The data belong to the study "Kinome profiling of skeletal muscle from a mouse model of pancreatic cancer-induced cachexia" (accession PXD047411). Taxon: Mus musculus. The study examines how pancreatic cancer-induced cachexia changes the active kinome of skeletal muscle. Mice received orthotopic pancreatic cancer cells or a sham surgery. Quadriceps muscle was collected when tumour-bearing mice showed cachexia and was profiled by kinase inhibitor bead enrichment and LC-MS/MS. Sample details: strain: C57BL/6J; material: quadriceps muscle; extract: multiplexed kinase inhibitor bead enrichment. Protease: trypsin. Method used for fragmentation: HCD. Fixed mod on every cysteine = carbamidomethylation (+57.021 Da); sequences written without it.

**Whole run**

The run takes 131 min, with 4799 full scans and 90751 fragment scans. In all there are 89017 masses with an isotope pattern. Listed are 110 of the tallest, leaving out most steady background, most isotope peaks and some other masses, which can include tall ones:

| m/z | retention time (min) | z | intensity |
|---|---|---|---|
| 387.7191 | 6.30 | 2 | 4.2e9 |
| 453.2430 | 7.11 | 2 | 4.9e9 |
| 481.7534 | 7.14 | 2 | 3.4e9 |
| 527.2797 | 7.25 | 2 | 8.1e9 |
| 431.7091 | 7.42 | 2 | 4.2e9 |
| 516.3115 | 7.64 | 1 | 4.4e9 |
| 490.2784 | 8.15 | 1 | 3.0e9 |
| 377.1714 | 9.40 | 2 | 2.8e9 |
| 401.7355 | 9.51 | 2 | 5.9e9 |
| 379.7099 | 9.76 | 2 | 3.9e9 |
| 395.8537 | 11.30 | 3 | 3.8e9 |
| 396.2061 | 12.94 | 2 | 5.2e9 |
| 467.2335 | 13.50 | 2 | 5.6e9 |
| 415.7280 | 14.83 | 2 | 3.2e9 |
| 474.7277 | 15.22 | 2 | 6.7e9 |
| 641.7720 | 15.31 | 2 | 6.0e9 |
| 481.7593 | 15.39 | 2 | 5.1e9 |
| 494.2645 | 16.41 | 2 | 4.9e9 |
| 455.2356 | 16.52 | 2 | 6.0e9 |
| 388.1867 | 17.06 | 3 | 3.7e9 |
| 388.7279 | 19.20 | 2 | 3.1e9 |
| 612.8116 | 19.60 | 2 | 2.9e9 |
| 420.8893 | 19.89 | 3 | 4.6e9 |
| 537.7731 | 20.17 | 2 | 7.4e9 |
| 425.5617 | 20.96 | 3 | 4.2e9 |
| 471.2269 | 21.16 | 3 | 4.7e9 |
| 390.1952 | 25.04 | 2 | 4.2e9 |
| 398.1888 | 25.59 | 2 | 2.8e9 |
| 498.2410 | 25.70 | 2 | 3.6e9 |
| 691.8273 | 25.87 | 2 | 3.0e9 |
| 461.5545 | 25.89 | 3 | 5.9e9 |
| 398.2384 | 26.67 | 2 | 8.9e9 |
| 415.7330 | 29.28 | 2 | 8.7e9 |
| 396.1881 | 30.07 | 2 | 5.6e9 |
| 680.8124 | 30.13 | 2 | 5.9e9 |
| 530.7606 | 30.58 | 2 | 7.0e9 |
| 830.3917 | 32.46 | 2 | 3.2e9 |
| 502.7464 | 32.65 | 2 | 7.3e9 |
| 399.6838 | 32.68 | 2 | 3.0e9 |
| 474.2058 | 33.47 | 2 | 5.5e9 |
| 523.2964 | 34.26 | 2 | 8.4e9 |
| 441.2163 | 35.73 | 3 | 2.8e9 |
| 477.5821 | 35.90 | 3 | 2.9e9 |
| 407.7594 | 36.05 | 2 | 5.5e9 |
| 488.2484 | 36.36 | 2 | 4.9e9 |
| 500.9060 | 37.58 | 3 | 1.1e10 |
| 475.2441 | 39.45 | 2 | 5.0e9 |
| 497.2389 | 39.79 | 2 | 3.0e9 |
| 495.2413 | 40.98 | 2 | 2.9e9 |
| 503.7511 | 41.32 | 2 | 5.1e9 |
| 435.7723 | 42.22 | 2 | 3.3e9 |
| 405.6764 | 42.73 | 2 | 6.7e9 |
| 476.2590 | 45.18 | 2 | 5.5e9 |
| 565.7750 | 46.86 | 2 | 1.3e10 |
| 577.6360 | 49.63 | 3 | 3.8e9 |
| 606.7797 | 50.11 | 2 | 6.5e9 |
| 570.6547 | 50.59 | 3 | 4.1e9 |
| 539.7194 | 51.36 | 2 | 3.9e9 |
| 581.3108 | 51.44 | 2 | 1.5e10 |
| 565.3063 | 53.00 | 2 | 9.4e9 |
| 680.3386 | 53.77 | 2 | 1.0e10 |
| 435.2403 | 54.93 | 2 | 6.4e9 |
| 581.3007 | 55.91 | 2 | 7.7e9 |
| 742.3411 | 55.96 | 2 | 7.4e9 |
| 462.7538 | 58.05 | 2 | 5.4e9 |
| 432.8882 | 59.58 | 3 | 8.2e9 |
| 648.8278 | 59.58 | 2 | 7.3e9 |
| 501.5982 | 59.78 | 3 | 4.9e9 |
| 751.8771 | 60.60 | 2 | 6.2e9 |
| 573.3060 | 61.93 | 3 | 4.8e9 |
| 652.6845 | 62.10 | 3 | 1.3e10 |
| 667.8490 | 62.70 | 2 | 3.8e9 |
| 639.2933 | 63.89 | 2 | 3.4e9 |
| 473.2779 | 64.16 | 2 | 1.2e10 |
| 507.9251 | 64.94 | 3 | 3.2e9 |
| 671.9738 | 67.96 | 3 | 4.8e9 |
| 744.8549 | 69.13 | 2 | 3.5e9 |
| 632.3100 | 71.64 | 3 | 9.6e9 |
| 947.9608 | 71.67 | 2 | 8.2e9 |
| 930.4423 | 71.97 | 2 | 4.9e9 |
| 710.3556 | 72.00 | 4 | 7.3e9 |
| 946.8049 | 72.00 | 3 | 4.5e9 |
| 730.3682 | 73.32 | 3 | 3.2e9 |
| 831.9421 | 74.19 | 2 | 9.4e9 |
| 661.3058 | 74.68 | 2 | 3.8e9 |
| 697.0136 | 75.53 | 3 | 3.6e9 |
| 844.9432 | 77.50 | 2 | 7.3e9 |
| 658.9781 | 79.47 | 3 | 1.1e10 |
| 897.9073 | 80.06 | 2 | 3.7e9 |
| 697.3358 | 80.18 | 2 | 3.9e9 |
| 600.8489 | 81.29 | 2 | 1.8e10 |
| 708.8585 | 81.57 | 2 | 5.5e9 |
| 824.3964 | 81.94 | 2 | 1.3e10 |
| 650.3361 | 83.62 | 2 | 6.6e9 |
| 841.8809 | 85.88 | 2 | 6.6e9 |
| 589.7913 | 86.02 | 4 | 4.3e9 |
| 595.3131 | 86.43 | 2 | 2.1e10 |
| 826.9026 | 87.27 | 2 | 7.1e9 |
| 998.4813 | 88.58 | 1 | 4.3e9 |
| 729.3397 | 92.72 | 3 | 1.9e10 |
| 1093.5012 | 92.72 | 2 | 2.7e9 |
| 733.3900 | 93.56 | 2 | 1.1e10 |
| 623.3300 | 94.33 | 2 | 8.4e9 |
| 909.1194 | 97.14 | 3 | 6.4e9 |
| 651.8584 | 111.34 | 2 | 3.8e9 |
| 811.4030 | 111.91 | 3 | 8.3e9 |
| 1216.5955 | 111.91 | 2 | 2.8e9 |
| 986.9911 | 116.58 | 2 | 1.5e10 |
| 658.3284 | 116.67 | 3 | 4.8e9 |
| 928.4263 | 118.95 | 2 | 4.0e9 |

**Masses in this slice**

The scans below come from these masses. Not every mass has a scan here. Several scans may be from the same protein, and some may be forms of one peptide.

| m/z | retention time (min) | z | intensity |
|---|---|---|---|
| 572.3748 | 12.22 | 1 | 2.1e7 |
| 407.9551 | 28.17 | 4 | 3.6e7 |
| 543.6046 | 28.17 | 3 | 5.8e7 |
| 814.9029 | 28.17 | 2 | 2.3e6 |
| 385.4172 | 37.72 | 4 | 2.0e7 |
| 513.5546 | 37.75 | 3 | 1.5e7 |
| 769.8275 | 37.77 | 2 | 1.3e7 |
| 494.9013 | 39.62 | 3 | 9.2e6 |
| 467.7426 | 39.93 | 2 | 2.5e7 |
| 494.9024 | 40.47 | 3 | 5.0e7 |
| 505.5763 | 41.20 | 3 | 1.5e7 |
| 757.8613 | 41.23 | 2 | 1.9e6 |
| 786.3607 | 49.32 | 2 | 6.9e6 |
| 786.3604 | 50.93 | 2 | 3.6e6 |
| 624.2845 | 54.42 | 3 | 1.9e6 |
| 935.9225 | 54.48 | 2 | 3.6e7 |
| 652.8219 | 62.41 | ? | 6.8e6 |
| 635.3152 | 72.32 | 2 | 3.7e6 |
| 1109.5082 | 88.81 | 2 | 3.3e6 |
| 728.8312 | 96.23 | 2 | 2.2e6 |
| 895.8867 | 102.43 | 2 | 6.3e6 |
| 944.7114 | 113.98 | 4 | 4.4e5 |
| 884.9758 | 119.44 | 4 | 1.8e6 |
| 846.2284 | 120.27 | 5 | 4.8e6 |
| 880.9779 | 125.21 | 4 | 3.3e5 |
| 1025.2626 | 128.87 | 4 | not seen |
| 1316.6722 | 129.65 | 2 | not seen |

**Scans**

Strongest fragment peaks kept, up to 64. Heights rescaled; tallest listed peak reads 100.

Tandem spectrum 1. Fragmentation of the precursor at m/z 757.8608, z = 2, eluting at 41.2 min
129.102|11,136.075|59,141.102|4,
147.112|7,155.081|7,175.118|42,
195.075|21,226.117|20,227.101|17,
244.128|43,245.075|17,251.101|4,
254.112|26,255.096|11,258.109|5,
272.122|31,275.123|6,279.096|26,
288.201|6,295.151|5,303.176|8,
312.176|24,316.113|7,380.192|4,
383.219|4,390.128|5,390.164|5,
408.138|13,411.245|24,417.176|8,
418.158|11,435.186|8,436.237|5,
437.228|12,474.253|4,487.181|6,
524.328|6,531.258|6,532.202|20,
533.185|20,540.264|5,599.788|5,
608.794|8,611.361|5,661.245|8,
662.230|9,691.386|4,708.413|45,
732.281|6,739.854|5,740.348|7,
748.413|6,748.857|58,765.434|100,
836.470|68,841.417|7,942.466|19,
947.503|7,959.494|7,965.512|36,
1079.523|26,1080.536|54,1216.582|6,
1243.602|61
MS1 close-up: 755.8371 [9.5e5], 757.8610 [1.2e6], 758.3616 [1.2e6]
Sequence: QE(me)YDEAGPSIVHR (90%)
Peak identities: 175.118 -> y1 | 312.176 -> y2 | 411.245 -> y3 | 524.328 -> y4 | 611.361 -> y5 | 708.413 -> y6 | 765.434 -> y7 | 383.219 -> y7^2 | 836.470 -> y8 | 965.512 -> y9 | 1080.536 -> y10 | 1243.602 -> y11 | 272.122 -> b2 | 435.186 -> b3 | 295.151 -> y2-NH3 | 691.386 -> y6-NH3 | 748.413 -> y7-NH3 | 947.503 -> y9-H2O | 474.253 -> y9-H2O^2 | 254.112 -> b2-H2O | 255.096 -> b2-NH3 | 417.176 -> b3-H2O | 418.158 -> b3-NH3 | 532.202 -> b4-H2O | 533.185 -> b4-NH3 | 661.245 -> b5-H2O | 662.230 -> b5-NH3 | 732.281 -> b6-H2O | 244.128 -> a2 | 748.857 -> precursor-H2O^2 | 155.081 -> internal GP | 226.117 -> internal AGP | 245.075 -> internal DE | 251.101 -> internal YD-CO | 258.109 -> internal EAG | 279.096 -> internal YD | 316.113 -> internal DEA | 390.128 -> internal YDE-H2O | 408.138 -> internal YDE | 136.075 -> imm(Y)

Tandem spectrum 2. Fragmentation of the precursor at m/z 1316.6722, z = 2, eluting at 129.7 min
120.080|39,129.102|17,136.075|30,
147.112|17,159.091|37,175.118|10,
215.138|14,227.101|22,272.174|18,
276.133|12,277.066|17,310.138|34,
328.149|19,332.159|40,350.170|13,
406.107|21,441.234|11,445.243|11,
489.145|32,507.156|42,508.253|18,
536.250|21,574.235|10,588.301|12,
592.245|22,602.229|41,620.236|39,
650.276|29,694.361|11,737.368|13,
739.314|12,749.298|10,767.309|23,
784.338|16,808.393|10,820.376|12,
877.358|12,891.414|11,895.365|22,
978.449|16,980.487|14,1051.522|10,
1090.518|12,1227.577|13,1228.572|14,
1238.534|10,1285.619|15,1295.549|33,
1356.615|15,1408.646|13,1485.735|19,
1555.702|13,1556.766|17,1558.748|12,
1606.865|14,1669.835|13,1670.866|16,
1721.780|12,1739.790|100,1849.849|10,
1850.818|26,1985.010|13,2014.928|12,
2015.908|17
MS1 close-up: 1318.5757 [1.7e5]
Sequence: YSVWIGGSILASLSTFQQM(ox)WITK (90%)
Peak identities: 147.112 -> y1 | 694.361 -> y5 | 1285.619 -> y10 | 1485.735 -> y12 | 1556.766 -> y13 | 350.170 -> b3 | 536.250 -> b4 | 129.102 -> y1-H2O | 332.159 -> b3-H2O | 508.253 -> a4 | 120.080 -> imm(F) | 136.075 -> imm(Y) | 159.091 -> imm(W)

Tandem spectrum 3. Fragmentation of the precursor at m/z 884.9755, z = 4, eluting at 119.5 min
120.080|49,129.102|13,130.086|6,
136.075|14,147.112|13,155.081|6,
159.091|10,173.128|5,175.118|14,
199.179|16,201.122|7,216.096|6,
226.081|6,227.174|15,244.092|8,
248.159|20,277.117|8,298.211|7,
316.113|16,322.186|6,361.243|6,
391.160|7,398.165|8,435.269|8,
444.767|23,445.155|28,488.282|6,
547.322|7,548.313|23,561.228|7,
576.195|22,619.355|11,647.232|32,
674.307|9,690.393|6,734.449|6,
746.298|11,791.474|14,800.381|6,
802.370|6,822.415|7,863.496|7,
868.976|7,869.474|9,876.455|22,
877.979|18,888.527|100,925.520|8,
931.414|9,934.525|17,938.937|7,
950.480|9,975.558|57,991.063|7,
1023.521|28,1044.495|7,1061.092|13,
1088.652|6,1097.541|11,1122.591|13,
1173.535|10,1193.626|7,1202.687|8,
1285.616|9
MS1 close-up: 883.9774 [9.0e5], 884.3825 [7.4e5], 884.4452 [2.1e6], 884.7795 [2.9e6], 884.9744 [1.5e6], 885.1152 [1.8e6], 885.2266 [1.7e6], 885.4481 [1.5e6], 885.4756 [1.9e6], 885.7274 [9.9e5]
Sequence: IIAPPERKYSVWIGGSILASLSTFQQM(ox)WITK (90%)
Peak identities: 147.112 -> y1 | 248.159 -> y2 | 361.243 -> y3 | 547.322 -> y4 | 822.415 -> y6 | 950.480 -> y7 | 1097.541 -> y8 | 1285.616 -> y10 | 227.174 -> b2 | 298.211 -> b3 | 877.979 -> b16^2 | 934.525 -> b17^2 | 991.063 -> b18^2 | 129.102 -> y1-H2O | 130.086 -> y1-NH3 | 888.527 -> b8-NH3 | 444.767 -> b8-NH3^2 | 868.976 -> b16-H2O^2 | 925.520 -> b17-H2O^2 | 1061.092 -> b20-H2O^2 | 199.179 -> a2 | 173.128 -> internal SI-CO | 201.122 -> internal SI | 120.080 -> imm(F) | 136.075 -> imm(Y) | 159.091 -> imm(W) | 869.474 -> b16-H2O^2 iso1
Another precursor seems to contribute: GPNEYIQEIEFENLSPGSVIIFR [z=3] - 155.081 -> b2 | 175.118 -> y1 | 322.186 -> y2 | 398.165 -> b4 | 435.269 -> y3 | 561.228 -> b5 | 674.307 -> b6 | 734.449 -> y6 | 791.474 -> y7 | 802.370 -> b7 | 931.414 -> b8 | 975.558 -> y9 | 1044.495 -> b9 | 1173.535 -> b10 | 1202.687 -> y11

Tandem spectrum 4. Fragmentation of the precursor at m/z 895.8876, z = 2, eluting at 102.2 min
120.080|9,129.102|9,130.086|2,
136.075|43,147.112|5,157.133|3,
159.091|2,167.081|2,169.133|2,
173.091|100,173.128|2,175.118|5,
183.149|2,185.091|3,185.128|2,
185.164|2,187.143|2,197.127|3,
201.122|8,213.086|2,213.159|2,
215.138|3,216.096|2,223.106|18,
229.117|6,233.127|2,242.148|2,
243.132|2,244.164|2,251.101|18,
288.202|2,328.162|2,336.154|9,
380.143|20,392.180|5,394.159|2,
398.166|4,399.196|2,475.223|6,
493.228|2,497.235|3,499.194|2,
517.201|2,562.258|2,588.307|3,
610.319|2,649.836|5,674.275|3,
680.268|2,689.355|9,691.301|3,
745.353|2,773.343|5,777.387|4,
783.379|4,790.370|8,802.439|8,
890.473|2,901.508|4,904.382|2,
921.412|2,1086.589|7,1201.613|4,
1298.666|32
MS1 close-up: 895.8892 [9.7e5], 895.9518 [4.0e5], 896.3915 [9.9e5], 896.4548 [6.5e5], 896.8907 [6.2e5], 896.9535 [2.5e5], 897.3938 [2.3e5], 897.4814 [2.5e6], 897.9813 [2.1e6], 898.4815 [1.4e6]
Sequence: DLYANNVMSGGTTMYPG (90%)
Peak identities: 173.091 -> y2 | 336.154 -> y3 | 229.117 -> b2 | 392.180 -> b3 | 691.301 -> b6 | 790.370 -> b7 | 921.412 -> b8 | 674.275 -> b6-NH3 | 773.343 -> b7-NH3 | 904.382 -> b8-NH3 | 201.122 -> a2 | 216.096 -> internal GGT | 328.162 -> internal NNV | 399.196 -> internal ANNV | 136.075 -> imm(Y)

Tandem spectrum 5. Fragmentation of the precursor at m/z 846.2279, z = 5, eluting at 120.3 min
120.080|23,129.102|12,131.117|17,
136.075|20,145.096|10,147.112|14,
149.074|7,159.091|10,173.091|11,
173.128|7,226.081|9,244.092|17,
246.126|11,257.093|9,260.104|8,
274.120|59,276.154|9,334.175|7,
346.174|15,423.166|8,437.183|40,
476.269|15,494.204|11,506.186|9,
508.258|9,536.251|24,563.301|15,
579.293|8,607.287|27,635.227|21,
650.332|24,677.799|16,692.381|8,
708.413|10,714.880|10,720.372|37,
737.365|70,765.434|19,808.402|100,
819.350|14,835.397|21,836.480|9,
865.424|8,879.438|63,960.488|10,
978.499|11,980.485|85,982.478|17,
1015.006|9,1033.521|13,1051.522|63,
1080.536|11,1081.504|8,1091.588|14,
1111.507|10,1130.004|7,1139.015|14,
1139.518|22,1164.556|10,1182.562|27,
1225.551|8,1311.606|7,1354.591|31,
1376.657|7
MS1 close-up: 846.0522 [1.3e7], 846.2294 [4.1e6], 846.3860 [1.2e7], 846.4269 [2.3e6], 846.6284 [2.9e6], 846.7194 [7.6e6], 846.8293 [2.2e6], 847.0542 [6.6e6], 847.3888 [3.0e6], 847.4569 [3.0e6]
Sequence: KYSVWIGGSILASLSTFQQMWITKQEYDEAGPSIVHR at M+1 (20%); else KYSVWIGGSILASLSTFQ(deam)QMWITKQEYDEAGPSIVHR (20%); else KYSVWIGGSILASLSTFQQ(deam)MWITKQEYDEAGPSIVHR (20%); else none of these (40%)
Peak identities under the best match: 708.413 -> y6 | 765.434 -> y7 | 1080.536 -> y10 | 865.424 -> y15^2 | 1015.006 -> y17^2 | 978.499 -> b9 | 1091.588 -> b10 | 960.488 -> b9-H2O | 120.080 -> imm(F) | 136.075 -> imm(Y) | 159.091 -> imm(W)

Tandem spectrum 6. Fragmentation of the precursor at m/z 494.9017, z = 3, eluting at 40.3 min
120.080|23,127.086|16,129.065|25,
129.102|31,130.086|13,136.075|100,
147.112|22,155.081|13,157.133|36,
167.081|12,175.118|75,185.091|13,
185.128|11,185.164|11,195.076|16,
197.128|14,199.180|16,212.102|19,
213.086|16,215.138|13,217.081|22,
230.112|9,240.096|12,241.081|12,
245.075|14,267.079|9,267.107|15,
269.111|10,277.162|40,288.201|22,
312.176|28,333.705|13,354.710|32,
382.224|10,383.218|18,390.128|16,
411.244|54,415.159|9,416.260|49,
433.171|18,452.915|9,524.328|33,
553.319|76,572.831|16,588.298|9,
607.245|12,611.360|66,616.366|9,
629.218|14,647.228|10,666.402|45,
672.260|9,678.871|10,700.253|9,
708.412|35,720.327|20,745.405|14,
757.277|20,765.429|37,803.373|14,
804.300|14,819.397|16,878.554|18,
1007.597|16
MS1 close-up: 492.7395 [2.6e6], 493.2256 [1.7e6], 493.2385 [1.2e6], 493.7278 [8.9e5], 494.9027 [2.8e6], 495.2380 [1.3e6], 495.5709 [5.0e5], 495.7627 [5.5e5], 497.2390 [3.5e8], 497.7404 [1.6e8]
Compared with scan 1, the neutral mass is about 32.02 Da lighter. Recurring here: that scan's y1, y2, y3, y4, y5, y6, y7 and y7^2.
Sequence: QEYD(-h2o)EAGPSIVHR (70%); else QEYDE(-h2o)AGPSIVHR (20%); else none of these (10%)
Localization is not certain.
Peak identities under the best match: 175.118 -> y1 | 312.176 -> y2 | 411.244 -> y3 | 524.328 -> y4 | 611.360 -> y5 | 708.412 -> y6 | 354.710 -> y6^2 | 765.429 -> y7 | 383.218 -> y7^2 | 647.228 -> b5 | 240.096 -> b2-H2O | 241.081 -> b2-NH3 | 629.218 -> b5-H2O | 700.253 -> b6-H2O | 757.277 -> b7-H2O | 230.112 -> a2 | 390.128 -> internal EYD(-h2o) | 136.075 -> imm(Y)

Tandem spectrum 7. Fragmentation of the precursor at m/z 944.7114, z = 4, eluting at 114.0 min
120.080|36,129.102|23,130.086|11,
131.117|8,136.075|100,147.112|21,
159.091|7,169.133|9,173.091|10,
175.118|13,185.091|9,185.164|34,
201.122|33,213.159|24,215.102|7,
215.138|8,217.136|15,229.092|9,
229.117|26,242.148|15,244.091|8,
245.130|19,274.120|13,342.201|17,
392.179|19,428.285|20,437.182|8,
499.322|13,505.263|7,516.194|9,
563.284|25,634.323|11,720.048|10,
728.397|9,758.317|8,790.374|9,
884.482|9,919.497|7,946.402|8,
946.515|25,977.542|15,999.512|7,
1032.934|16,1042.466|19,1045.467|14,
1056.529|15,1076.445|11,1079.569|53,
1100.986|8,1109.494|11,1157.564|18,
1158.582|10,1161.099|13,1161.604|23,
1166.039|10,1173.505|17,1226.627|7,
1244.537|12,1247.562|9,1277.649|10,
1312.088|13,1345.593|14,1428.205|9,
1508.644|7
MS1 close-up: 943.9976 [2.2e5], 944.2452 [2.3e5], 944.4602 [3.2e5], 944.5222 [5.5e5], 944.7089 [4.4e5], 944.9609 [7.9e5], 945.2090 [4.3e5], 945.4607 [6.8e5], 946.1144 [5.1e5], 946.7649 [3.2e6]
Against scan 4, this peptide measures about 1985.06 Da heavier. Recurring here: that scan's b2, b3 and b7.
Sequence: DLYANNVMSGGTTMYPGIADRMQKEITALAPSTMK (90%)
Peak identities: 147.112 -> y1 | 563.284 -> y5 | 634.323 -> y6 | 919.497 -> y9 | 1161.604 -> y11 | 1079.569 -> y20^2 | 720.048 -> y20^3 | 1161.099 -> y21^2 | 1226.627 -> y22^2 | 1428.205 -> y27^2 | 229.117 -> b2 | 392.179 -> b3 | 790.374 -> b7 | 129.102 -> y1-H2O | 130.086 -> y1-NH3 | 201.122 -> a2 | 242.148 -> internal GIA | 136.075 -> imm(Y)

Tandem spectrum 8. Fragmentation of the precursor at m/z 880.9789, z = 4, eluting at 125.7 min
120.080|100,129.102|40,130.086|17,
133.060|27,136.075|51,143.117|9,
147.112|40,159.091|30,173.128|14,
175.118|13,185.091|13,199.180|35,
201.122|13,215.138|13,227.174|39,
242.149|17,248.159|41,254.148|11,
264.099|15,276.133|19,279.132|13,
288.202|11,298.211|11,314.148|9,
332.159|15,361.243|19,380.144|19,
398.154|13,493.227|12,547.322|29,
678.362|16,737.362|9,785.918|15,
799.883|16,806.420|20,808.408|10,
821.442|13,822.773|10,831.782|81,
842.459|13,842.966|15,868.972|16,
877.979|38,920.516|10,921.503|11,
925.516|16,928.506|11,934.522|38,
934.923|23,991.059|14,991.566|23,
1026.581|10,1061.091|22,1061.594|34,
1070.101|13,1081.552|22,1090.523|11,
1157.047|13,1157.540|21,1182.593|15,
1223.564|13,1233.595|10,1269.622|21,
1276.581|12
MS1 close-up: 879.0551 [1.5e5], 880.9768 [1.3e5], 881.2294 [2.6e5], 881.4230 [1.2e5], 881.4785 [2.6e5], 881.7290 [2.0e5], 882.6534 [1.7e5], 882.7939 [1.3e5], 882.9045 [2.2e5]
Relative to scan 3, the neutral mass is about 15.99 Da lighter. Shared peaks include scan 3's b3, b16^2, b17^2, b18^2, y1, y2, y3 and y4. Moved by the same mass: that scan's y6 to 806.420, y8 to 1081.552, y10 to 1269.622.
Sequence: IIAPPERKYSVWIGGSILASLSTFQQMWITK (99%)
Peak identities: 147.112 -> y1 | 248.159 -> y2 | 361.243 -> y3 | 547.322 -> y4 | 678.362 -> y5 | 806.420 -> y6 | 1081.552 -> y8 | 1182.593 -> y9 | 1269.622 -> y10 | 227.174 -> b2 | 298.211 -> b3 | 877.979 -> b16^2 | 934.522 -> b17^2 | 991.059 -> b18^2 | 1026.581 -> b19^2 | 1070.101 -> b20^2 | 129.102 -> y1-H2O | 130.086 -> y1-NH3 | 868.972 -> b16-H2O^2 | 925.516 -> b17-H2O^2 | 1061.091 -> b20-H2O^2 | 199.180 -> a2 | 173.128 -> internal SI-CO | 201.122 -> internal SI | 215.138 -> internal IT | 276.133 -> internal FQ | 120.080 -> imm(F) | 136.075 -> imm(Y) | 159.091 -> imm(W) | 991.566 -> b18^2 iso1 | 1061.594 -> b20-H2O^2 iso1

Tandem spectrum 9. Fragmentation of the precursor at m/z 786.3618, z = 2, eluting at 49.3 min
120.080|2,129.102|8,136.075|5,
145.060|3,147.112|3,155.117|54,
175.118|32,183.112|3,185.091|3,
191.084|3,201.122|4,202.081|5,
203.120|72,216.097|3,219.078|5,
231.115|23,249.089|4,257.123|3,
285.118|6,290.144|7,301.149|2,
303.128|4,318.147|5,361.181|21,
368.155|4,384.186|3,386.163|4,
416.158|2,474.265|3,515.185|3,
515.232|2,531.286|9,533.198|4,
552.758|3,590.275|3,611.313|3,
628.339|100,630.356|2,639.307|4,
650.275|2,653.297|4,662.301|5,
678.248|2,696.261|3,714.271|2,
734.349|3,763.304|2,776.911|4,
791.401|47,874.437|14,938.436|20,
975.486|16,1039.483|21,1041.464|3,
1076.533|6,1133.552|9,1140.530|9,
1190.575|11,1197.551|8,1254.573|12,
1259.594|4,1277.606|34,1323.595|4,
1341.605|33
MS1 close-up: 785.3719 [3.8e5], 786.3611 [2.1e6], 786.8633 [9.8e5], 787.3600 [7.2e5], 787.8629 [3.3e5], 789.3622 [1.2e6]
Sequence: VMSGGTTM(ox)YPGIADR (99%)
Peak identities: 175.118 -> y1 | 290.144 -> y2 | 361.181 -> y3 | 474.265 -> y4 | 531.286 -> y5 | 628.339 -> y6 | 791.401 -> y7 | 938.436 -> y8 | 1039.483 -> y9 | 1140.530 -> y10 | 1197.551 -> y11 | 1254.573 -> y12 | 1341.605 -> y13 | 231.115 -> b2 | 318.147 -> b3 | 611.313 -> y6-NH3 | 874.437 -> y8-CH4SO | 975.486 -> y9-CH4SO | 1076.533 -> y10-CH4SO | 1133.552 -> y11-CH4SO | 590.275 -> y11-H2O^2 | 1190.575 -> y12-CH4SO | 1277.606 -> y13-CH4SO | 1323.595 -> y13-H2O | 662.301 -> y13-H2O^2 | 763.304 -> b8-H2O | 203.120 -> a2 | 145.060 -> internal SG | 191.084 -> internal MS-CO | 202.081 -> internal SGG | 216.097 -> internal GGT | 219.078 -> internal MS | 249.089 -> internal TM(ox) | 303.128 -> internal SGGT | 136.075 -> imm(Y)

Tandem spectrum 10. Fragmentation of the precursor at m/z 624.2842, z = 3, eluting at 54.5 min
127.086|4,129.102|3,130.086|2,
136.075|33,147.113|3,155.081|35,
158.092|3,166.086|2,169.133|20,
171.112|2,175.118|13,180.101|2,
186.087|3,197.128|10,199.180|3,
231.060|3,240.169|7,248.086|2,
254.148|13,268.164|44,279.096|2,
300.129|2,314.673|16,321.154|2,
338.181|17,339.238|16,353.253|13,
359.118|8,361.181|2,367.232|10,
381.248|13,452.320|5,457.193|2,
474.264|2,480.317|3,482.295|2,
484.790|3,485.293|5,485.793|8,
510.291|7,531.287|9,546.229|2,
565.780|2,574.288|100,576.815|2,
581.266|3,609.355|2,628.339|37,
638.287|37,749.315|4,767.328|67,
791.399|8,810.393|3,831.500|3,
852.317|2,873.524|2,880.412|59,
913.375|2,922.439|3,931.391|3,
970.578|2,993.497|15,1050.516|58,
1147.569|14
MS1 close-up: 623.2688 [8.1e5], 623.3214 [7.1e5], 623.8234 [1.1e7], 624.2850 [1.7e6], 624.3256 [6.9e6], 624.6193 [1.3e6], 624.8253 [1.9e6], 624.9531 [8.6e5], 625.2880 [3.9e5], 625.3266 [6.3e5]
Against scan 9, the neutral mass is about 299.12 Da heavier. The peaks in common include scan 9's y1, y3, y4, y5, y6 and y7.
Sequence: ANNVM(ox)SGGTTMYPGIADR (99%)
Peak identities: 175.118 -> y1 | 361.181 -> y3 | 474.264 -> y4 | 531.287 -> y5 | 628.339 -> y6 | 314.673 -> y6^2 | 791.399 -> y7 | 922.439 -> y8 | 186.087 -> b2 | 300.129 -> b3 | 546.229 -> b5 | 931.391 -> b10-H2O | 158.092 -> a2 | 136.075 -> imm(Y)

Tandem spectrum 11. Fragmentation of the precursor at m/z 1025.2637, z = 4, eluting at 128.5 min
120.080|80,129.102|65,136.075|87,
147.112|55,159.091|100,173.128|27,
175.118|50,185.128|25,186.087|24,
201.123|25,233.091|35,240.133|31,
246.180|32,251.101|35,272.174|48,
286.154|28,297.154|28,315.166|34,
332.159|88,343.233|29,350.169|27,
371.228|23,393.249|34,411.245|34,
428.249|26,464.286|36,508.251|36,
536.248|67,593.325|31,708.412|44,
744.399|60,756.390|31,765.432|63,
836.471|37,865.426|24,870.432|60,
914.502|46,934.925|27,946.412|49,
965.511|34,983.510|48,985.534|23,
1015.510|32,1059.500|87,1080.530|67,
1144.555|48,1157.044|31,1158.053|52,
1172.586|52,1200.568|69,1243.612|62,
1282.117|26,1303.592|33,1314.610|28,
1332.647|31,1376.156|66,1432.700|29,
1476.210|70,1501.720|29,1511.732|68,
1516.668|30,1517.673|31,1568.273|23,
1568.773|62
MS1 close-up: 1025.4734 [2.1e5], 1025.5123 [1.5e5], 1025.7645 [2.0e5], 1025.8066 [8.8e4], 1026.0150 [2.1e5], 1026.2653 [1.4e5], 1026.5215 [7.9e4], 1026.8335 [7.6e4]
Compared with scan 1, this peptide measures about 2583.32 Da heavier. Shared peaks include scan 1's y1, y3, y6, y7, y8, y9, y10 and y11.
Sequence: YSVWIGGSILASLSTFQQMWITKQEYDEAGPSIVHR (99%)
Peak identities: 175.118 -> y1 | 411.245 -> y3 | 708.412 -> y6 | 765.432 -> y7 | 836.471 -> y8 | 965.511 -> y9 | 1080.530 -> y10 | 1243.612 -> y11 | 865.426 -> y15^2 | 1144.555 -> y19^2 | 1282.117 -> y21^2 | 1332.647 -> y22^2 | 1376.156 -> y23^2 | 1432.700 -> y24^2 | 1476.210 -> y25^2 | 1511.732 -> y26^2 | 1568.273 -> y27^2 | 251.101 -> b2 | 350.169 -> b3 | 536.248 -> b4 | 233.091 -> b2-H2O | 332.159 -> b3-H2O | 508.251 -> a4 | 173.128 -> internal SI-CO | 185.128 -> internal LA | 201.123 -> internal SI | 286.154 -> internal VW | 315.166 -> internal IGGS | 343.233 -> internal ITK | 371.228 -> internal GSIL | 120.080 -> imm(F) | 136.075 -> imm(Y) | 159.091 -> imm(W) | 1568.773 -> y27^2 iso1
Another precursor seems to contribute: MKEEEVEALLAGQEDSNGCINYEAFVK [z=3] - 147.112 -> y1 | 246.180 -> y2 | 393.249 -> y3 | 464.286 -> y4 | 593.325 -> y5 | 756.390 -> y6 | 870.432 -> y7 | 946.412 -> b8 | 983.510 -> y8 | 1059.500 -> b9 | 1172.586 -> b10 | 1200.568 -> y10 | 1314.610 -> y11 | 1516.668 -> y13

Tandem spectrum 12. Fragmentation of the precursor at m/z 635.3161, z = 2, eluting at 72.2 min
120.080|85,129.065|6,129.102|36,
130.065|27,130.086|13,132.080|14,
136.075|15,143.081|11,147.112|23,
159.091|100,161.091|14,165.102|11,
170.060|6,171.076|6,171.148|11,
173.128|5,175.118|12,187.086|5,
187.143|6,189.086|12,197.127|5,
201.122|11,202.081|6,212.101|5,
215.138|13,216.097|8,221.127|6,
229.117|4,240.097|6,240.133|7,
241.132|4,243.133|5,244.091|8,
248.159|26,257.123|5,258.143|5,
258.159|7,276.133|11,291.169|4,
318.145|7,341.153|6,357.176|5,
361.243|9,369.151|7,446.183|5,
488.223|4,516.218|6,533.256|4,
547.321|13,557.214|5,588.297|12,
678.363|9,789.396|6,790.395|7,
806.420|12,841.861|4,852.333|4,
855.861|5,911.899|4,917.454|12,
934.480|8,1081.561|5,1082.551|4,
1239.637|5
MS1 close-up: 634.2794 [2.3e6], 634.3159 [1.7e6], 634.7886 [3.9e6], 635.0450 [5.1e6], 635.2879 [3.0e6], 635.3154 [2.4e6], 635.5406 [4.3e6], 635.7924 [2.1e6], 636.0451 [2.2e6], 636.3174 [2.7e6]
Compared with scan 8, this peptide measures about 2251.27 Da lighter. The peaks in common include scan 8's y1, y2, y3, y4, y5 and y6.
Sequence: STFQQMWITK (99%)
Peak identities: 147.112 -> y1 | 248.159 -> y2 | 361.243 -> y3 | 547.321 -> y4 | 678.363 -> y5 | 806.420 -> y6 | 934.480 -> y7 | 189.086 -> b2 | 129.102 -> y1-H2O | 130.086 -> y1-NH3 | 789.396 -> y6-NH3 | 917.454 -> y7-NH3 | 171.076 -> b2-H2O | 318.145 -> b3-H2O | 161.091 -> a2 | 187.143 -> internal IT-CO | 197.127 -> internal IT-H2O | 215.138 -> internal IT | 257.123 -> internal QQ | 276.133 -> internal FQ | 446.183 -> internal QMW | 120.080 -> imm(F) | 159.091 -> imm(W)

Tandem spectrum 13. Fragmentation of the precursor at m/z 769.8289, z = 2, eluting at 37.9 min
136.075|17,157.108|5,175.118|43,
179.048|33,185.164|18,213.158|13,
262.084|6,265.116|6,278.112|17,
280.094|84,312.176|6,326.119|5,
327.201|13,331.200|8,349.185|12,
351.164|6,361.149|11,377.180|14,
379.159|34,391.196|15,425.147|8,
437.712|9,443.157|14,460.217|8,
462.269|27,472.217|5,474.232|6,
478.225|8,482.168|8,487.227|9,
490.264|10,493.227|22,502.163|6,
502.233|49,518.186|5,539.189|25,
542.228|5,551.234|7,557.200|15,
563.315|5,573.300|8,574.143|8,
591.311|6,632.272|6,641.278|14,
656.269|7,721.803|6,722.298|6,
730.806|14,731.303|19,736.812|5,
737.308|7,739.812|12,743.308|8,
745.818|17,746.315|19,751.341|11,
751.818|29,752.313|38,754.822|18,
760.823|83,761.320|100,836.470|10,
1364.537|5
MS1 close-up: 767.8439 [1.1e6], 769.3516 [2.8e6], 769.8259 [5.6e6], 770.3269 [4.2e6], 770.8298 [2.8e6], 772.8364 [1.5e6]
Sequence: QEYDEAGPSIVHR + a calcium ion in place of two protons (+37.947 Da) (site open) (30%); else none of these (70%)
Peak identities: 175.118 -> y1 | 312.176 -> y2 | 836.470 -> y8 | 641.278 -> y11^2 | 574.143 -> b4 | 1364.537 -> b12 | 157.108 -> y1-H2O | 551.234 -> y10-NH3^2 | 632.272 -> y11-H2O^2 | 760.823 -> precursor-H2O^2 | 761.320 -> precursor-NH3^2 | 136.075 -> imm(Y)

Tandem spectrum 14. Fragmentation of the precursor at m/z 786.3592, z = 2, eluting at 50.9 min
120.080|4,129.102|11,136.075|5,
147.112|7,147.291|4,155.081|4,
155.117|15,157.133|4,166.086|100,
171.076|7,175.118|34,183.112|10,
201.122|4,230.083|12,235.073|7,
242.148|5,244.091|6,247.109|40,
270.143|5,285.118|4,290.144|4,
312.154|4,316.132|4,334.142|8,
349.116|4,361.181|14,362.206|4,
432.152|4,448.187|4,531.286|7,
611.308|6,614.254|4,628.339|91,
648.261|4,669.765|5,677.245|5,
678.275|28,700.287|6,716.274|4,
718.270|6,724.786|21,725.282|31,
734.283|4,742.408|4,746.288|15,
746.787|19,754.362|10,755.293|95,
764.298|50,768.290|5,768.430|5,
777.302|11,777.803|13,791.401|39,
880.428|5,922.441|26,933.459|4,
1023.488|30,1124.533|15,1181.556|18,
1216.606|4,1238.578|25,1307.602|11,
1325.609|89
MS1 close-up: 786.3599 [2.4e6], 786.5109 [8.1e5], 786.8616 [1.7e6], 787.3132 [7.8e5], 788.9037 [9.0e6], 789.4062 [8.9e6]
The same precursor as scan 9, but 2 min later. A modification may sit on another residue here, which would move the fragments between the two sites. Recurring here: scan 9's y1, y2, y3, y5, y6 and y7.
Sequence: VM(ox)SGGTTMYPGIADR (99%)
Peak identities: 175.118 -> y1 | 290.144 -> y2 | 361.181 -> y3 | 531.286 -> y5 | 628.339 -> y6 | 791.401 -> y7 | 922.441 -> y8 | 1023.488 -> y9 | 1124.533 -> y10 | 1181.556 -> y11 | 1238.578 -> y12 | 1325.609 -> y13 | 247.109 -> b2 | 334.142 -> b3 | 448.187 -> b5 | 611.308 -> y6-NH3 | 1307.602 -> y13-H2O | 183.112 -> b2-CH4SO | 270.143 -> b3-CH4SO | 316.132 -> b3-H2O | 754.362 -> precursor-CH4SO^2 | 155.081 -> internal PG | 235.073 -> internal M(ox)S | 242.148 -> internal GIA | 349.116 -> internal M(ox)SGG | 136.075 -> imm(Y)

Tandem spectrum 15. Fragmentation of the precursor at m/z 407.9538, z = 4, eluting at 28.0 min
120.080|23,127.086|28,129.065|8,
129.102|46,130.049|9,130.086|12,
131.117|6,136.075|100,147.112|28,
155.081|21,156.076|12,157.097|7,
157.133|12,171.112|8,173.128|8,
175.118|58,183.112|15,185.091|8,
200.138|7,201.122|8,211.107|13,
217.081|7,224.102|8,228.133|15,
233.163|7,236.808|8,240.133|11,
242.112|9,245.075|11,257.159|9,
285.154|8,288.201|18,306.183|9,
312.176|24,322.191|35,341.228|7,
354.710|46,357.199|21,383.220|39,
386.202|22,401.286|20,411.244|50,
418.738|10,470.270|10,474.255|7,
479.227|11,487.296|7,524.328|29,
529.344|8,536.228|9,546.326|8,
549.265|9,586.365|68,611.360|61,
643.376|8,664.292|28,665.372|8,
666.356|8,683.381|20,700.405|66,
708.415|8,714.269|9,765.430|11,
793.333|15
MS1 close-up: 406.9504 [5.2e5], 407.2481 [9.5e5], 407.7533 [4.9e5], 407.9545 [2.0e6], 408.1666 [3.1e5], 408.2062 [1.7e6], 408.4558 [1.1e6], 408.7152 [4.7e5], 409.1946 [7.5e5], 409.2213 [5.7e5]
Relative to scan 11, this peptide measures about 2469.24 Da lighter. Recurring here: scan 11's y1, y3, y6 and y7.
Sequence: KQEYDEAGPSIVHR (99%)
Peak identities: 175.118 -> y1 | 312.176 -> y2 | 411.244 -> y3 | 524.328 -> y4 | 611.360 -> y5 | 306.183 -> y5^2 | 708.415 -> y6 | 354.710 -> y6^2 | 236.808 -> y6^3 | 765.430 -> y7 | 383.220 -> y7^2 | 418.738 -> y8^2 | 257.159 -> b2 | 386.202 -> b3 | 549.265 -> b4 | 664.292 -> b5 | 793.333 -> b6 | 474.255 -> y9-H2O^2 | 240.133 -> b2-NH3 | 120.080 -> b2-H2O^2 | 185.091 -> b3-NH3^2 | 127.086 -> internal GP-CO | 129.065 -> internal AG | 155.081 -> internal GP | 173.128 -> internal SI-CO | 183.112 -> internal SI-H2O | 201.122 -> internal SI | 217.081 -> internal DE-CO | 224.102 -> internal GPS-H2O | 242.112 -> internal GPS | 245.075 -> internal DE | 136.075 -> imm(Y)

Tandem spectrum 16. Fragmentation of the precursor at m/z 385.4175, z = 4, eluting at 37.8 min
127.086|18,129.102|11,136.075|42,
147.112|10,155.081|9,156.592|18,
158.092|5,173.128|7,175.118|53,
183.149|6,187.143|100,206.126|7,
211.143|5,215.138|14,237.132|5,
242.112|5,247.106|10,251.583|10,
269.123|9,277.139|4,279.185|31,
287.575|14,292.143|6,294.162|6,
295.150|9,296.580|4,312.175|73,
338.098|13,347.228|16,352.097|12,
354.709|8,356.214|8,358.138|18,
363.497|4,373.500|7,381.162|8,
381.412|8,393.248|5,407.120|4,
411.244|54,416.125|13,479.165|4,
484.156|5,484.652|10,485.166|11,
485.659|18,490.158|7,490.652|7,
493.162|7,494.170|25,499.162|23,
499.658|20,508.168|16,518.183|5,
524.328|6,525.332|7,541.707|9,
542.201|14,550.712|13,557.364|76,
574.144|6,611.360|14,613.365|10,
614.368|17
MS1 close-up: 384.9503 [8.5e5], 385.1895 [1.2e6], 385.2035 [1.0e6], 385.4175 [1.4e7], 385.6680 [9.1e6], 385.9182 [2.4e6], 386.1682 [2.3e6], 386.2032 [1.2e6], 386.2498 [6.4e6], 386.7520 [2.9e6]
Compared with scan 1, this peptide measures about 23.93 Da heavier. Recurring here: that scan's y1, y2, y3, y4 and y5.
Sequence: QEYDEAGPSIVHR with a calcium ion in place of two protons (+37.947 Da) (unlocalised) (90%)
Peak identities: 175.118 -> y1 | 312.175 -> y2 | 156.592 -> y2^2 | 411.244 -> y3 | 206.126 -> y3^2 | 524.328 -> y4 | 611.360 -> y5 | 354.709 -> y6^2 | 373.500 -> y10^3 | 574.144 -> b4 | 158.092 -> y1-NH3 | 295.150 -> y2-NH3 | 381.162 -> precursor-NH3^4 | 242.112 -> internal GPS | 136.075 -> imm(Y) | 381.412 -> precursor-NH3^4 iso1

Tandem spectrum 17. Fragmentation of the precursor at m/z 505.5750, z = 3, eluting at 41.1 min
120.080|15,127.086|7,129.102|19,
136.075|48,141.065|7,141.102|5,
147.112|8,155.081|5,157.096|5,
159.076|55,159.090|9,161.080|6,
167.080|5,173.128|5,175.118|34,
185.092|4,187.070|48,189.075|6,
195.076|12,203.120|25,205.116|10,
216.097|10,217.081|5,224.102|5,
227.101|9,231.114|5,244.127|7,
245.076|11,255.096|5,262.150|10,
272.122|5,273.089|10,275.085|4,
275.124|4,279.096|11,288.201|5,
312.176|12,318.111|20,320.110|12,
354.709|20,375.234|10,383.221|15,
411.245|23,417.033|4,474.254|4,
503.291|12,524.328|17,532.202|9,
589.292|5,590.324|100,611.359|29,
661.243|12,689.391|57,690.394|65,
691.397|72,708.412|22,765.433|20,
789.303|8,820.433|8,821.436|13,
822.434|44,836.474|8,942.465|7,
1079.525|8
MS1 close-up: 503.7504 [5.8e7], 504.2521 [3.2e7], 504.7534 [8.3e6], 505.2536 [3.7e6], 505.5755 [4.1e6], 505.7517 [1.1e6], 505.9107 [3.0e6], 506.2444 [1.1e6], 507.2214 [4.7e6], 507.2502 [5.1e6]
The same neutral mass as scan 1, at another charge and at about the same time. Recurring here: that scan's y2, y3, y4, y5, y6, y7, y7^2 and y8.
Sequence: QE(me)YDEAGPSIVHR (85%); else none of these (15%)
Peak identities: 175.118 -> y1 | 312.176 -> y2 | 411.245 -> y3 | 524.328 -> y4 | 611.359 -> y5 | 708.412 -> y6 | 354.709 -> y6^2 | 765.433 -> y7 | 383.221 -> y7^2 | 836.474 -> y8 | 272.122 -> b2 | 474.254 -> y9-H2O^2 | 255.096 -> b2-NH3 | 532.202 -> b4-H2O | 661.243 -> b5-H2O | 789.303 -> b7-H2O | 244.127 -> a2 | 127.086 -> internal GP-CO | 155.081 -> internal GP | 157.096 -> internal PS-CO | 167.080 -> internal PS-H2O | 185.092 -> internal PS | 217.081 -> internal DE-CO | 245.076 -> internal DE | 279.096 -> internal YD | 136.075 -> imm(Y)

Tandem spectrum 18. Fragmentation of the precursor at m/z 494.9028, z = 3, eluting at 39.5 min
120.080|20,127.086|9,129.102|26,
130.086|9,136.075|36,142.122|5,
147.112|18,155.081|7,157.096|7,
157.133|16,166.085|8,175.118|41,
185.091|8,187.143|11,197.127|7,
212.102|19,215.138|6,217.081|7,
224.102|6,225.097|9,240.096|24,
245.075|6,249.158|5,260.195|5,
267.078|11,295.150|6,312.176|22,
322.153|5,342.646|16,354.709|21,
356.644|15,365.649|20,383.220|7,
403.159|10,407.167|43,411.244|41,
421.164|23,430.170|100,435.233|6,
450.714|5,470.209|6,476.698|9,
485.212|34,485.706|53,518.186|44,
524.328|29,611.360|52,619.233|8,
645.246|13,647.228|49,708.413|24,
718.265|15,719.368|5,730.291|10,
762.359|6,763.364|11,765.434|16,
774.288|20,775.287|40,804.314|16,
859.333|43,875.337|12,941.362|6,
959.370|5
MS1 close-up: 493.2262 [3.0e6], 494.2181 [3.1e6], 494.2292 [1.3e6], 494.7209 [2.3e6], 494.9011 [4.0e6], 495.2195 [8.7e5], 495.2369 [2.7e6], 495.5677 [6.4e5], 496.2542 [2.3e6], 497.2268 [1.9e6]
Relative to scan 17, this peptide measures about 32.02 Da lighter. Recurring here: that scan's y2, y3, y4, y5, y6, y6^2, y7 and y7^2.
Sequence: QEYD(-h2o)EAGPSIVHR (55%); else QEYDE(-h2o)AGPSIVHR (25%); else QE(-h2o)YDEAGPSIVHR (5%)
Localization is not certain.
Peak identities under the best match: 175.118 -> y1 | 312.176 -> y2 | 411.244 -> y3 | 524.328 -> y4 | 611.360 -> y5 | 708.413 -> y6 | 354.709 -> y6^2 | 765.434 -> y7 | 383.220 -> y7^2 | 518.186 -> b4 | 647.228 -> b5 | 718.265 -> b6 | 775.287 -> b7 | 959.370 -> b9 | 295.150 -> y2-NH3 | 240.096 -> b2-H2O | 403.159 -> b3-H2O | 941.362 -> b9-H2O | 619.233 -> a5 | 127.086 -> internal GP-CO | 155.081 -> internal GP | 157.096 -> internal PS-CO | 185.091 -> internal PS | 136.075 -> imm(Y)

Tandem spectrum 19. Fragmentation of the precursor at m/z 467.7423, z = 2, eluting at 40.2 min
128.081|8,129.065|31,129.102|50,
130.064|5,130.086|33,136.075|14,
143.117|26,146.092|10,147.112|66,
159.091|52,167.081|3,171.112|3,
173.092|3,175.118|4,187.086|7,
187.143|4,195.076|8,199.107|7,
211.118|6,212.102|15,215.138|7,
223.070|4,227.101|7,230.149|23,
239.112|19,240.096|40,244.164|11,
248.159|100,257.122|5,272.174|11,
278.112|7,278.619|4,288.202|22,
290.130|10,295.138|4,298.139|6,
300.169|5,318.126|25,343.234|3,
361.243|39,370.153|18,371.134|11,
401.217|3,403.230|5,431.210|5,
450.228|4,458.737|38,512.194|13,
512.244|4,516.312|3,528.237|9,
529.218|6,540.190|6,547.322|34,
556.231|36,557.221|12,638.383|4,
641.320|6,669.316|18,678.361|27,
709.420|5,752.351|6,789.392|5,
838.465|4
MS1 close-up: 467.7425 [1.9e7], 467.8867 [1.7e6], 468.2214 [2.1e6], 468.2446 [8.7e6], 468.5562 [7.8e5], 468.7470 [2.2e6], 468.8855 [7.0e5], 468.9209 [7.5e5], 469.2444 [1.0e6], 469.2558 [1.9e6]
Against scan 12, this peptide measures about 335.15 Da lighter. Recurring here: that scan's y1, y2, y3, y4 and y5.
Sequence: QQMWITK (99%)
Peak identities: 147.112 -> y1 | 248.159 -> y2 | 361.243 -> y3 | 547.322 -> y4 | 678.361 -> y5 | 257.122 -> b2 | 129.102 -> y1-H2O | 130.086 -> y1-NH3 | 230.149 -> y2-H2O | 343.234 -> y3-H2O | 789.392 -> y6-NH3 | 239.112 -> b2-H2O | 240.096 -> b2-NH3 | 370.153 -> b3-H2O | 371.134 -> b3-NH3 | 556.231 -> b4-H2O | 557.221 -> b4-NH3 | 669.316 -> b5-H2O | 458.737 -> precursor-H2O^2 | 187.143 -> internal IT-CO | 215.138 -> internal IT | 272.174 -> internal WI-CO | 290.130 -> internal MW-CO | 300.169 -> internal WI | 318.126 -> internal MW | 401.217 -> internal WIT | 431.210 -> internal MWI | 159.091 -> imm(W)

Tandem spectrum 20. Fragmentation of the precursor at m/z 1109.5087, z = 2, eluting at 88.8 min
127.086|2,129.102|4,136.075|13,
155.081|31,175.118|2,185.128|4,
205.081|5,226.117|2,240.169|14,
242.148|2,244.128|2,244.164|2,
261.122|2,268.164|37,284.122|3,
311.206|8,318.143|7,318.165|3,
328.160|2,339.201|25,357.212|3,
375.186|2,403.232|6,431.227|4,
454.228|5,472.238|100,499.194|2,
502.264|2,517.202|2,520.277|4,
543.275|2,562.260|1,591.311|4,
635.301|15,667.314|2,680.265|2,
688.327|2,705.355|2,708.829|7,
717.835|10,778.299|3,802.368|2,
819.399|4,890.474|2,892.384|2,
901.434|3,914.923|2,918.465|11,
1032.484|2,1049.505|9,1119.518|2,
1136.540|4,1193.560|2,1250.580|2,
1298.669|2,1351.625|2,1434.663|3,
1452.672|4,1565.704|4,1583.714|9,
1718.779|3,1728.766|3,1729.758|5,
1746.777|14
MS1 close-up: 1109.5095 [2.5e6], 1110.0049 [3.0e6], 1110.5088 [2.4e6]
Sequence: KDLYANNVMSGGTTMYPGIAD (99%)
Peak identities: 205.081 -> y2 | 318.165 -> y3 | 375.186 -> y4 | 472.238 -> y5 | 635.301 -> y6 | 244.128 -> b2 | 357.212 -> b3 | 520.277 -> b4 | 591.311 -> b5 | 705.355 -> b6 | 819.399 -> b7 | 918.465 -> b8 | 1049.505 -> b9 | 1136.540 -> b10 | 1193.560 -> b11 | 1250.580 -> b12 | 1351.625 -> b13 | 1452.672 -> b14 | 1583.714 -> b15 | 1746.777 -> b16 | 454.228 -> y5-H2O | 226.117 -> b2-H2O | 339.201 -> b3-H2O | 502.264 -> b4-H2O | 688.327 -> b6-NH3 | 802.368 -> b7-NH3 | 901.434 -> b8-NH3 | 1032.484 -> b9-NH3 | 1119.518 -> b10-NH3 | 667.314 -> b13-H2O^2 | 1434.663 -> b14-H2O | 717.835 -> b14-H2O^2 | 1565.704 -> b15-H2O | 1728.766 -> b16-H2O | 1729.758 -> b16-NH3 | 890.474 -> a8 | 1718.779 -> a16 | 127.086 -> internal PG-CO | 155.081 -> internal PG | 185.128 -> internal IA | 242.148 -> internal GIA | 261.122 -> internal YP | 268.164 -> internal PGI | 318.143 -> internal YPG | 328.160 -> internal NNV | 431.227 -> internal YPGI | 136.075 -> imm(Y)

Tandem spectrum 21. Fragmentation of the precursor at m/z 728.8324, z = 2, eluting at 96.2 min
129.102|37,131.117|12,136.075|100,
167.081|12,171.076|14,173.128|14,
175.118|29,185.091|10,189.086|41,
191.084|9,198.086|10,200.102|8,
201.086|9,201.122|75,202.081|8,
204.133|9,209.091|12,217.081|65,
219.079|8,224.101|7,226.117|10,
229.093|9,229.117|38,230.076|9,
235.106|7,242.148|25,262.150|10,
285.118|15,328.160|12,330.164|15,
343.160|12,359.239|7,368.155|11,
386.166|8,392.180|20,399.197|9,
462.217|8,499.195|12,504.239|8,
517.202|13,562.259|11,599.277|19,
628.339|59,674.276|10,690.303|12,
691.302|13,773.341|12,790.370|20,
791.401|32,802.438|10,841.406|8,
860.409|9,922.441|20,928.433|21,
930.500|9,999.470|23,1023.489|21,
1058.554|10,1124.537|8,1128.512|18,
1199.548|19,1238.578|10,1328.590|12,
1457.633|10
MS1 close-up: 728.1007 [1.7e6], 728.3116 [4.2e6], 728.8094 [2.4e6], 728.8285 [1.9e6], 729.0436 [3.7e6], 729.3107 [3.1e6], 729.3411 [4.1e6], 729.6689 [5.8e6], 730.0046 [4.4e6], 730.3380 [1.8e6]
Relative to scan 14, the neutral mass is about 115.05 Da lighter. The peaks in common include that scan's y1, y6, y7, y8, y9, y10 and y12.
Sequence: MSGGTTMYPGIADR (99%)
Peak identities: 175.118 -> y1 | 628.339 -> y6 | 791.401 -> y7 | 922.441 -> y8 | 1023.489 -> y9 | 1124.537 -> y10 | 1238.578 -> y12 | 219.079 -> b2 | 517.202 -> b6-H2O | 191.084 -> a2 | 202.081 -> internal SGG | 242.148 -> internal GIA | 136.075 -> imm(Y)

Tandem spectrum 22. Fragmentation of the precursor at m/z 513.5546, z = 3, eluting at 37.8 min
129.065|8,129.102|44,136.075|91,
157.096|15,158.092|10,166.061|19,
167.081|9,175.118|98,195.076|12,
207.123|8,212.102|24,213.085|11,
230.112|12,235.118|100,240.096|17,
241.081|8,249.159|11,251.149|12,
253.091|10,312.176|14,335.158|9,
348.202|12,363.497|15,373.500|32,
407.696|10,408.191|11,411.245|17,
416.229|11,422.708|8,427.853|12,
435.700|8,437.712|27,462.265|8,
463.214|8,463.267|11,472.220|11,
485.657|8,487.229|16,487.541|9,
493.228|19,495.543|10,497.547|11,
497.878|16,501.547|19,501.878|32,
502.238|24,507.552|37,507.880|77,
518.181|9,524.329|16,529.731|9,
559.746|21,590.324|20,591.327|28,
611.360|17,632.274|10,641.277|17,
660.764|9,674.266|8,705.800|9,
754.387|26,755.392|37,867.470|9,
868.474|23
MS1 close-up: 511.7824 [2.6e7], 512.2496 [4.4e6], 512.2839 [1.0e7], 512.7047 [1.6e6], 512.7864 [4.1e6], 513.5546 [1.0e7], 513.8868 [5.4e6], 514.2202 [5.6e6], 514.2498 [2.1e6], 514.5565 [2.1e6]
The same neutral mass as scan 16, in a different charge state and at about the same time. A modification may sit on another residue here, which would move the fragments between the two sites. The peaks in common include scan 16's y1, y2, y3, y4, y5 and y10^3.
Sequence: QEYDEAGPSIVHR plus a calcium ion in place of two protons (+37.947 Da), site not determined (90%)
Peak identities: 175.118 -> y1 | 312.176 -> y2 | 411.245 -> y3 | 524.329 -> y4 | 611.360 -> y5 | 502.238 -> y9^2 | 559.746 -> y10^2 | 373.500 -> y10^3 | 641.277 -> y11^2 | 427.853 -> y11^3 | 705.800 -> y12^2 | 158.092 -> y1-NH3 | 493.228 -> y9-H2O^2 | 632.274 -> y11-H2O^2 | 240.096 -> b2-H2O | 241.081 -> b2-NH3 | 518.181 -> b4-H2O | 674.266 -> b12-NH3^2 | 230.112 -> a2 | 507.552 -> precursor-H2O^3 | 507.880 -> precursor-NH3^3 | 129.065 -> internal AG | 136.075 -> imm(Y)

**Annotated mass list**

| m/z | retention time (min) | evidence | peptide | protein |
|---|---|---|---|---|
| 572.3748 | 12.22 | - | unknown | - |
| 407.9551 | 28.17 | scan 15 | KQEYDEAGPSIVHR | Acta1 (or a close relative) |
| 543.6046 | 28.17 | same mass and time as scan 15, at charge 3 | KQEYDEAGPSIVHR | Acta1 (or a close relative) |
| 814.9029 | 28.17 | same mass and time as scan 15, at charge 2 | KQEYDEAGPSIVHR | Acta1 (or a close relative) |
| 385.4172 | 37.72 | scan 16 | QEYDEAGPSIVHR with a calcium ion in place of two protons (+37.947 Da); the site is not settled | Acta1 (or a close relative) |
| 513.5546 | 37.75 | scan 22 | QEYDEAGPSIVHR and a calcium ion in place of two protons (+37.947 Da), position not fixed by the fragments | Acta1 (or a close relative) |
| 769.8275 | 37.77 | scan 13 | QEYDEAGPSIVHR, carrying a calcium ion in place of two protons (+37.947 Da) at an undetermined site (only a guess) | Acta1 (or a close relative), if the peptide is right |
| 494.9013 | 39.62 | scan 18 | QEYD(-h2o)EAGPSIVHR (site uncertain) | Acta1 (or a close relative) |
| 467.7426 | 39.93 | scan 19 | QQMWITK | Acta1 |
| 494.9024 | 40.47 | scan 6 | QEYD(-h2o)EAGPSIVHR (site uncertain) | Acta1 (or a close relative) |
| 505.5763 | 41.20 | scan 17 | QE(me)YDEAGPSIVHR | Acta1 (or a close relative) |
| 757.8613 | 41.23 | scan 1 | QE(me)YDEAGPSIVHR | Acta1 (or a close relative) |
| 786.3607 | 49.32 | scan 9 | VMSGGTTM(ox)YPGIADR | Acta1 |
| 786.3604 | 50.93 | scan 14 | VM(ox)SGGTTMYPGIADR | Acta1 |
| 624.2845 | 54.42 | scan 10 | ANNVM(ox)SGGTTMYPGIADR | Acta1 |
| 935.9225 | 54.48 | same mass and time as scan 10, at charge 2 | ANNVM(ox)SGGTTMYPGIADR | Acta1 |
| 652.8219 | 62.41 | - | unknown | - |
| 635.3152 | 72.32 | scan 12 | STFQQMWITK | Acta1 |
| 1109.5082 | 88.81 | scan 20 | KDLYANNVMSGGTTMYPGIAD | Acta1 |
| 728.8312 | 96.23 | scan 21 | MSGGTTMYPGIADR | Acta1 |
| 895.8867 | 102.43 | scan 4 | DLYANNVMSGGTTMYPG | Acta1 |
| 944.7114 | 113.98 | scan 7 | DLYANNVMSGGTTMYPGIADRMQKEITALAPSTMK | Acta1 |
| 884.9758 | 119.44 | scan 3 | IIAPPERKYSVWIGGSILASLSTFQQM(ox)WITK | Acta1 |
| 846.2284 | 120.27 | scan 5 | KYSVWIGGSILASLSTFQQMWITKQEYDEAGPSIVHR at M+1 (only a guess) | Acta1, if the peptide is right |
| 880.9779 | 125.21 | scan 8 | IIAPPERKYSVWIGGSILASLSTFQQMWITK | Acta1 |
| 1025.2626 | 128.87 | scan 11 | YSVWIGGSILASLSTFQQMWITKQEYDEAGPSIVHR | Acta1 |
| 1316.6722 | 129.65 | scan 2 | YSVWIGGSILASLSTFQQM(ox)WITK | Acta1 |

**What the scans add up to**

- Scans 1, 2, 3, 4, 6, 7, 8, 9, 10, 11, 12, 14, 15, 16, 17, 18, 19, 20, 21 and 22: 13 peptides of Actin, alpha skeletal muscle (Acta1, P68134). These scans cover residues 293-328 and 331-374 of its 377 residues. 2 of the peptides could also come from a close relative. Scans 5 and 13 may belong here too.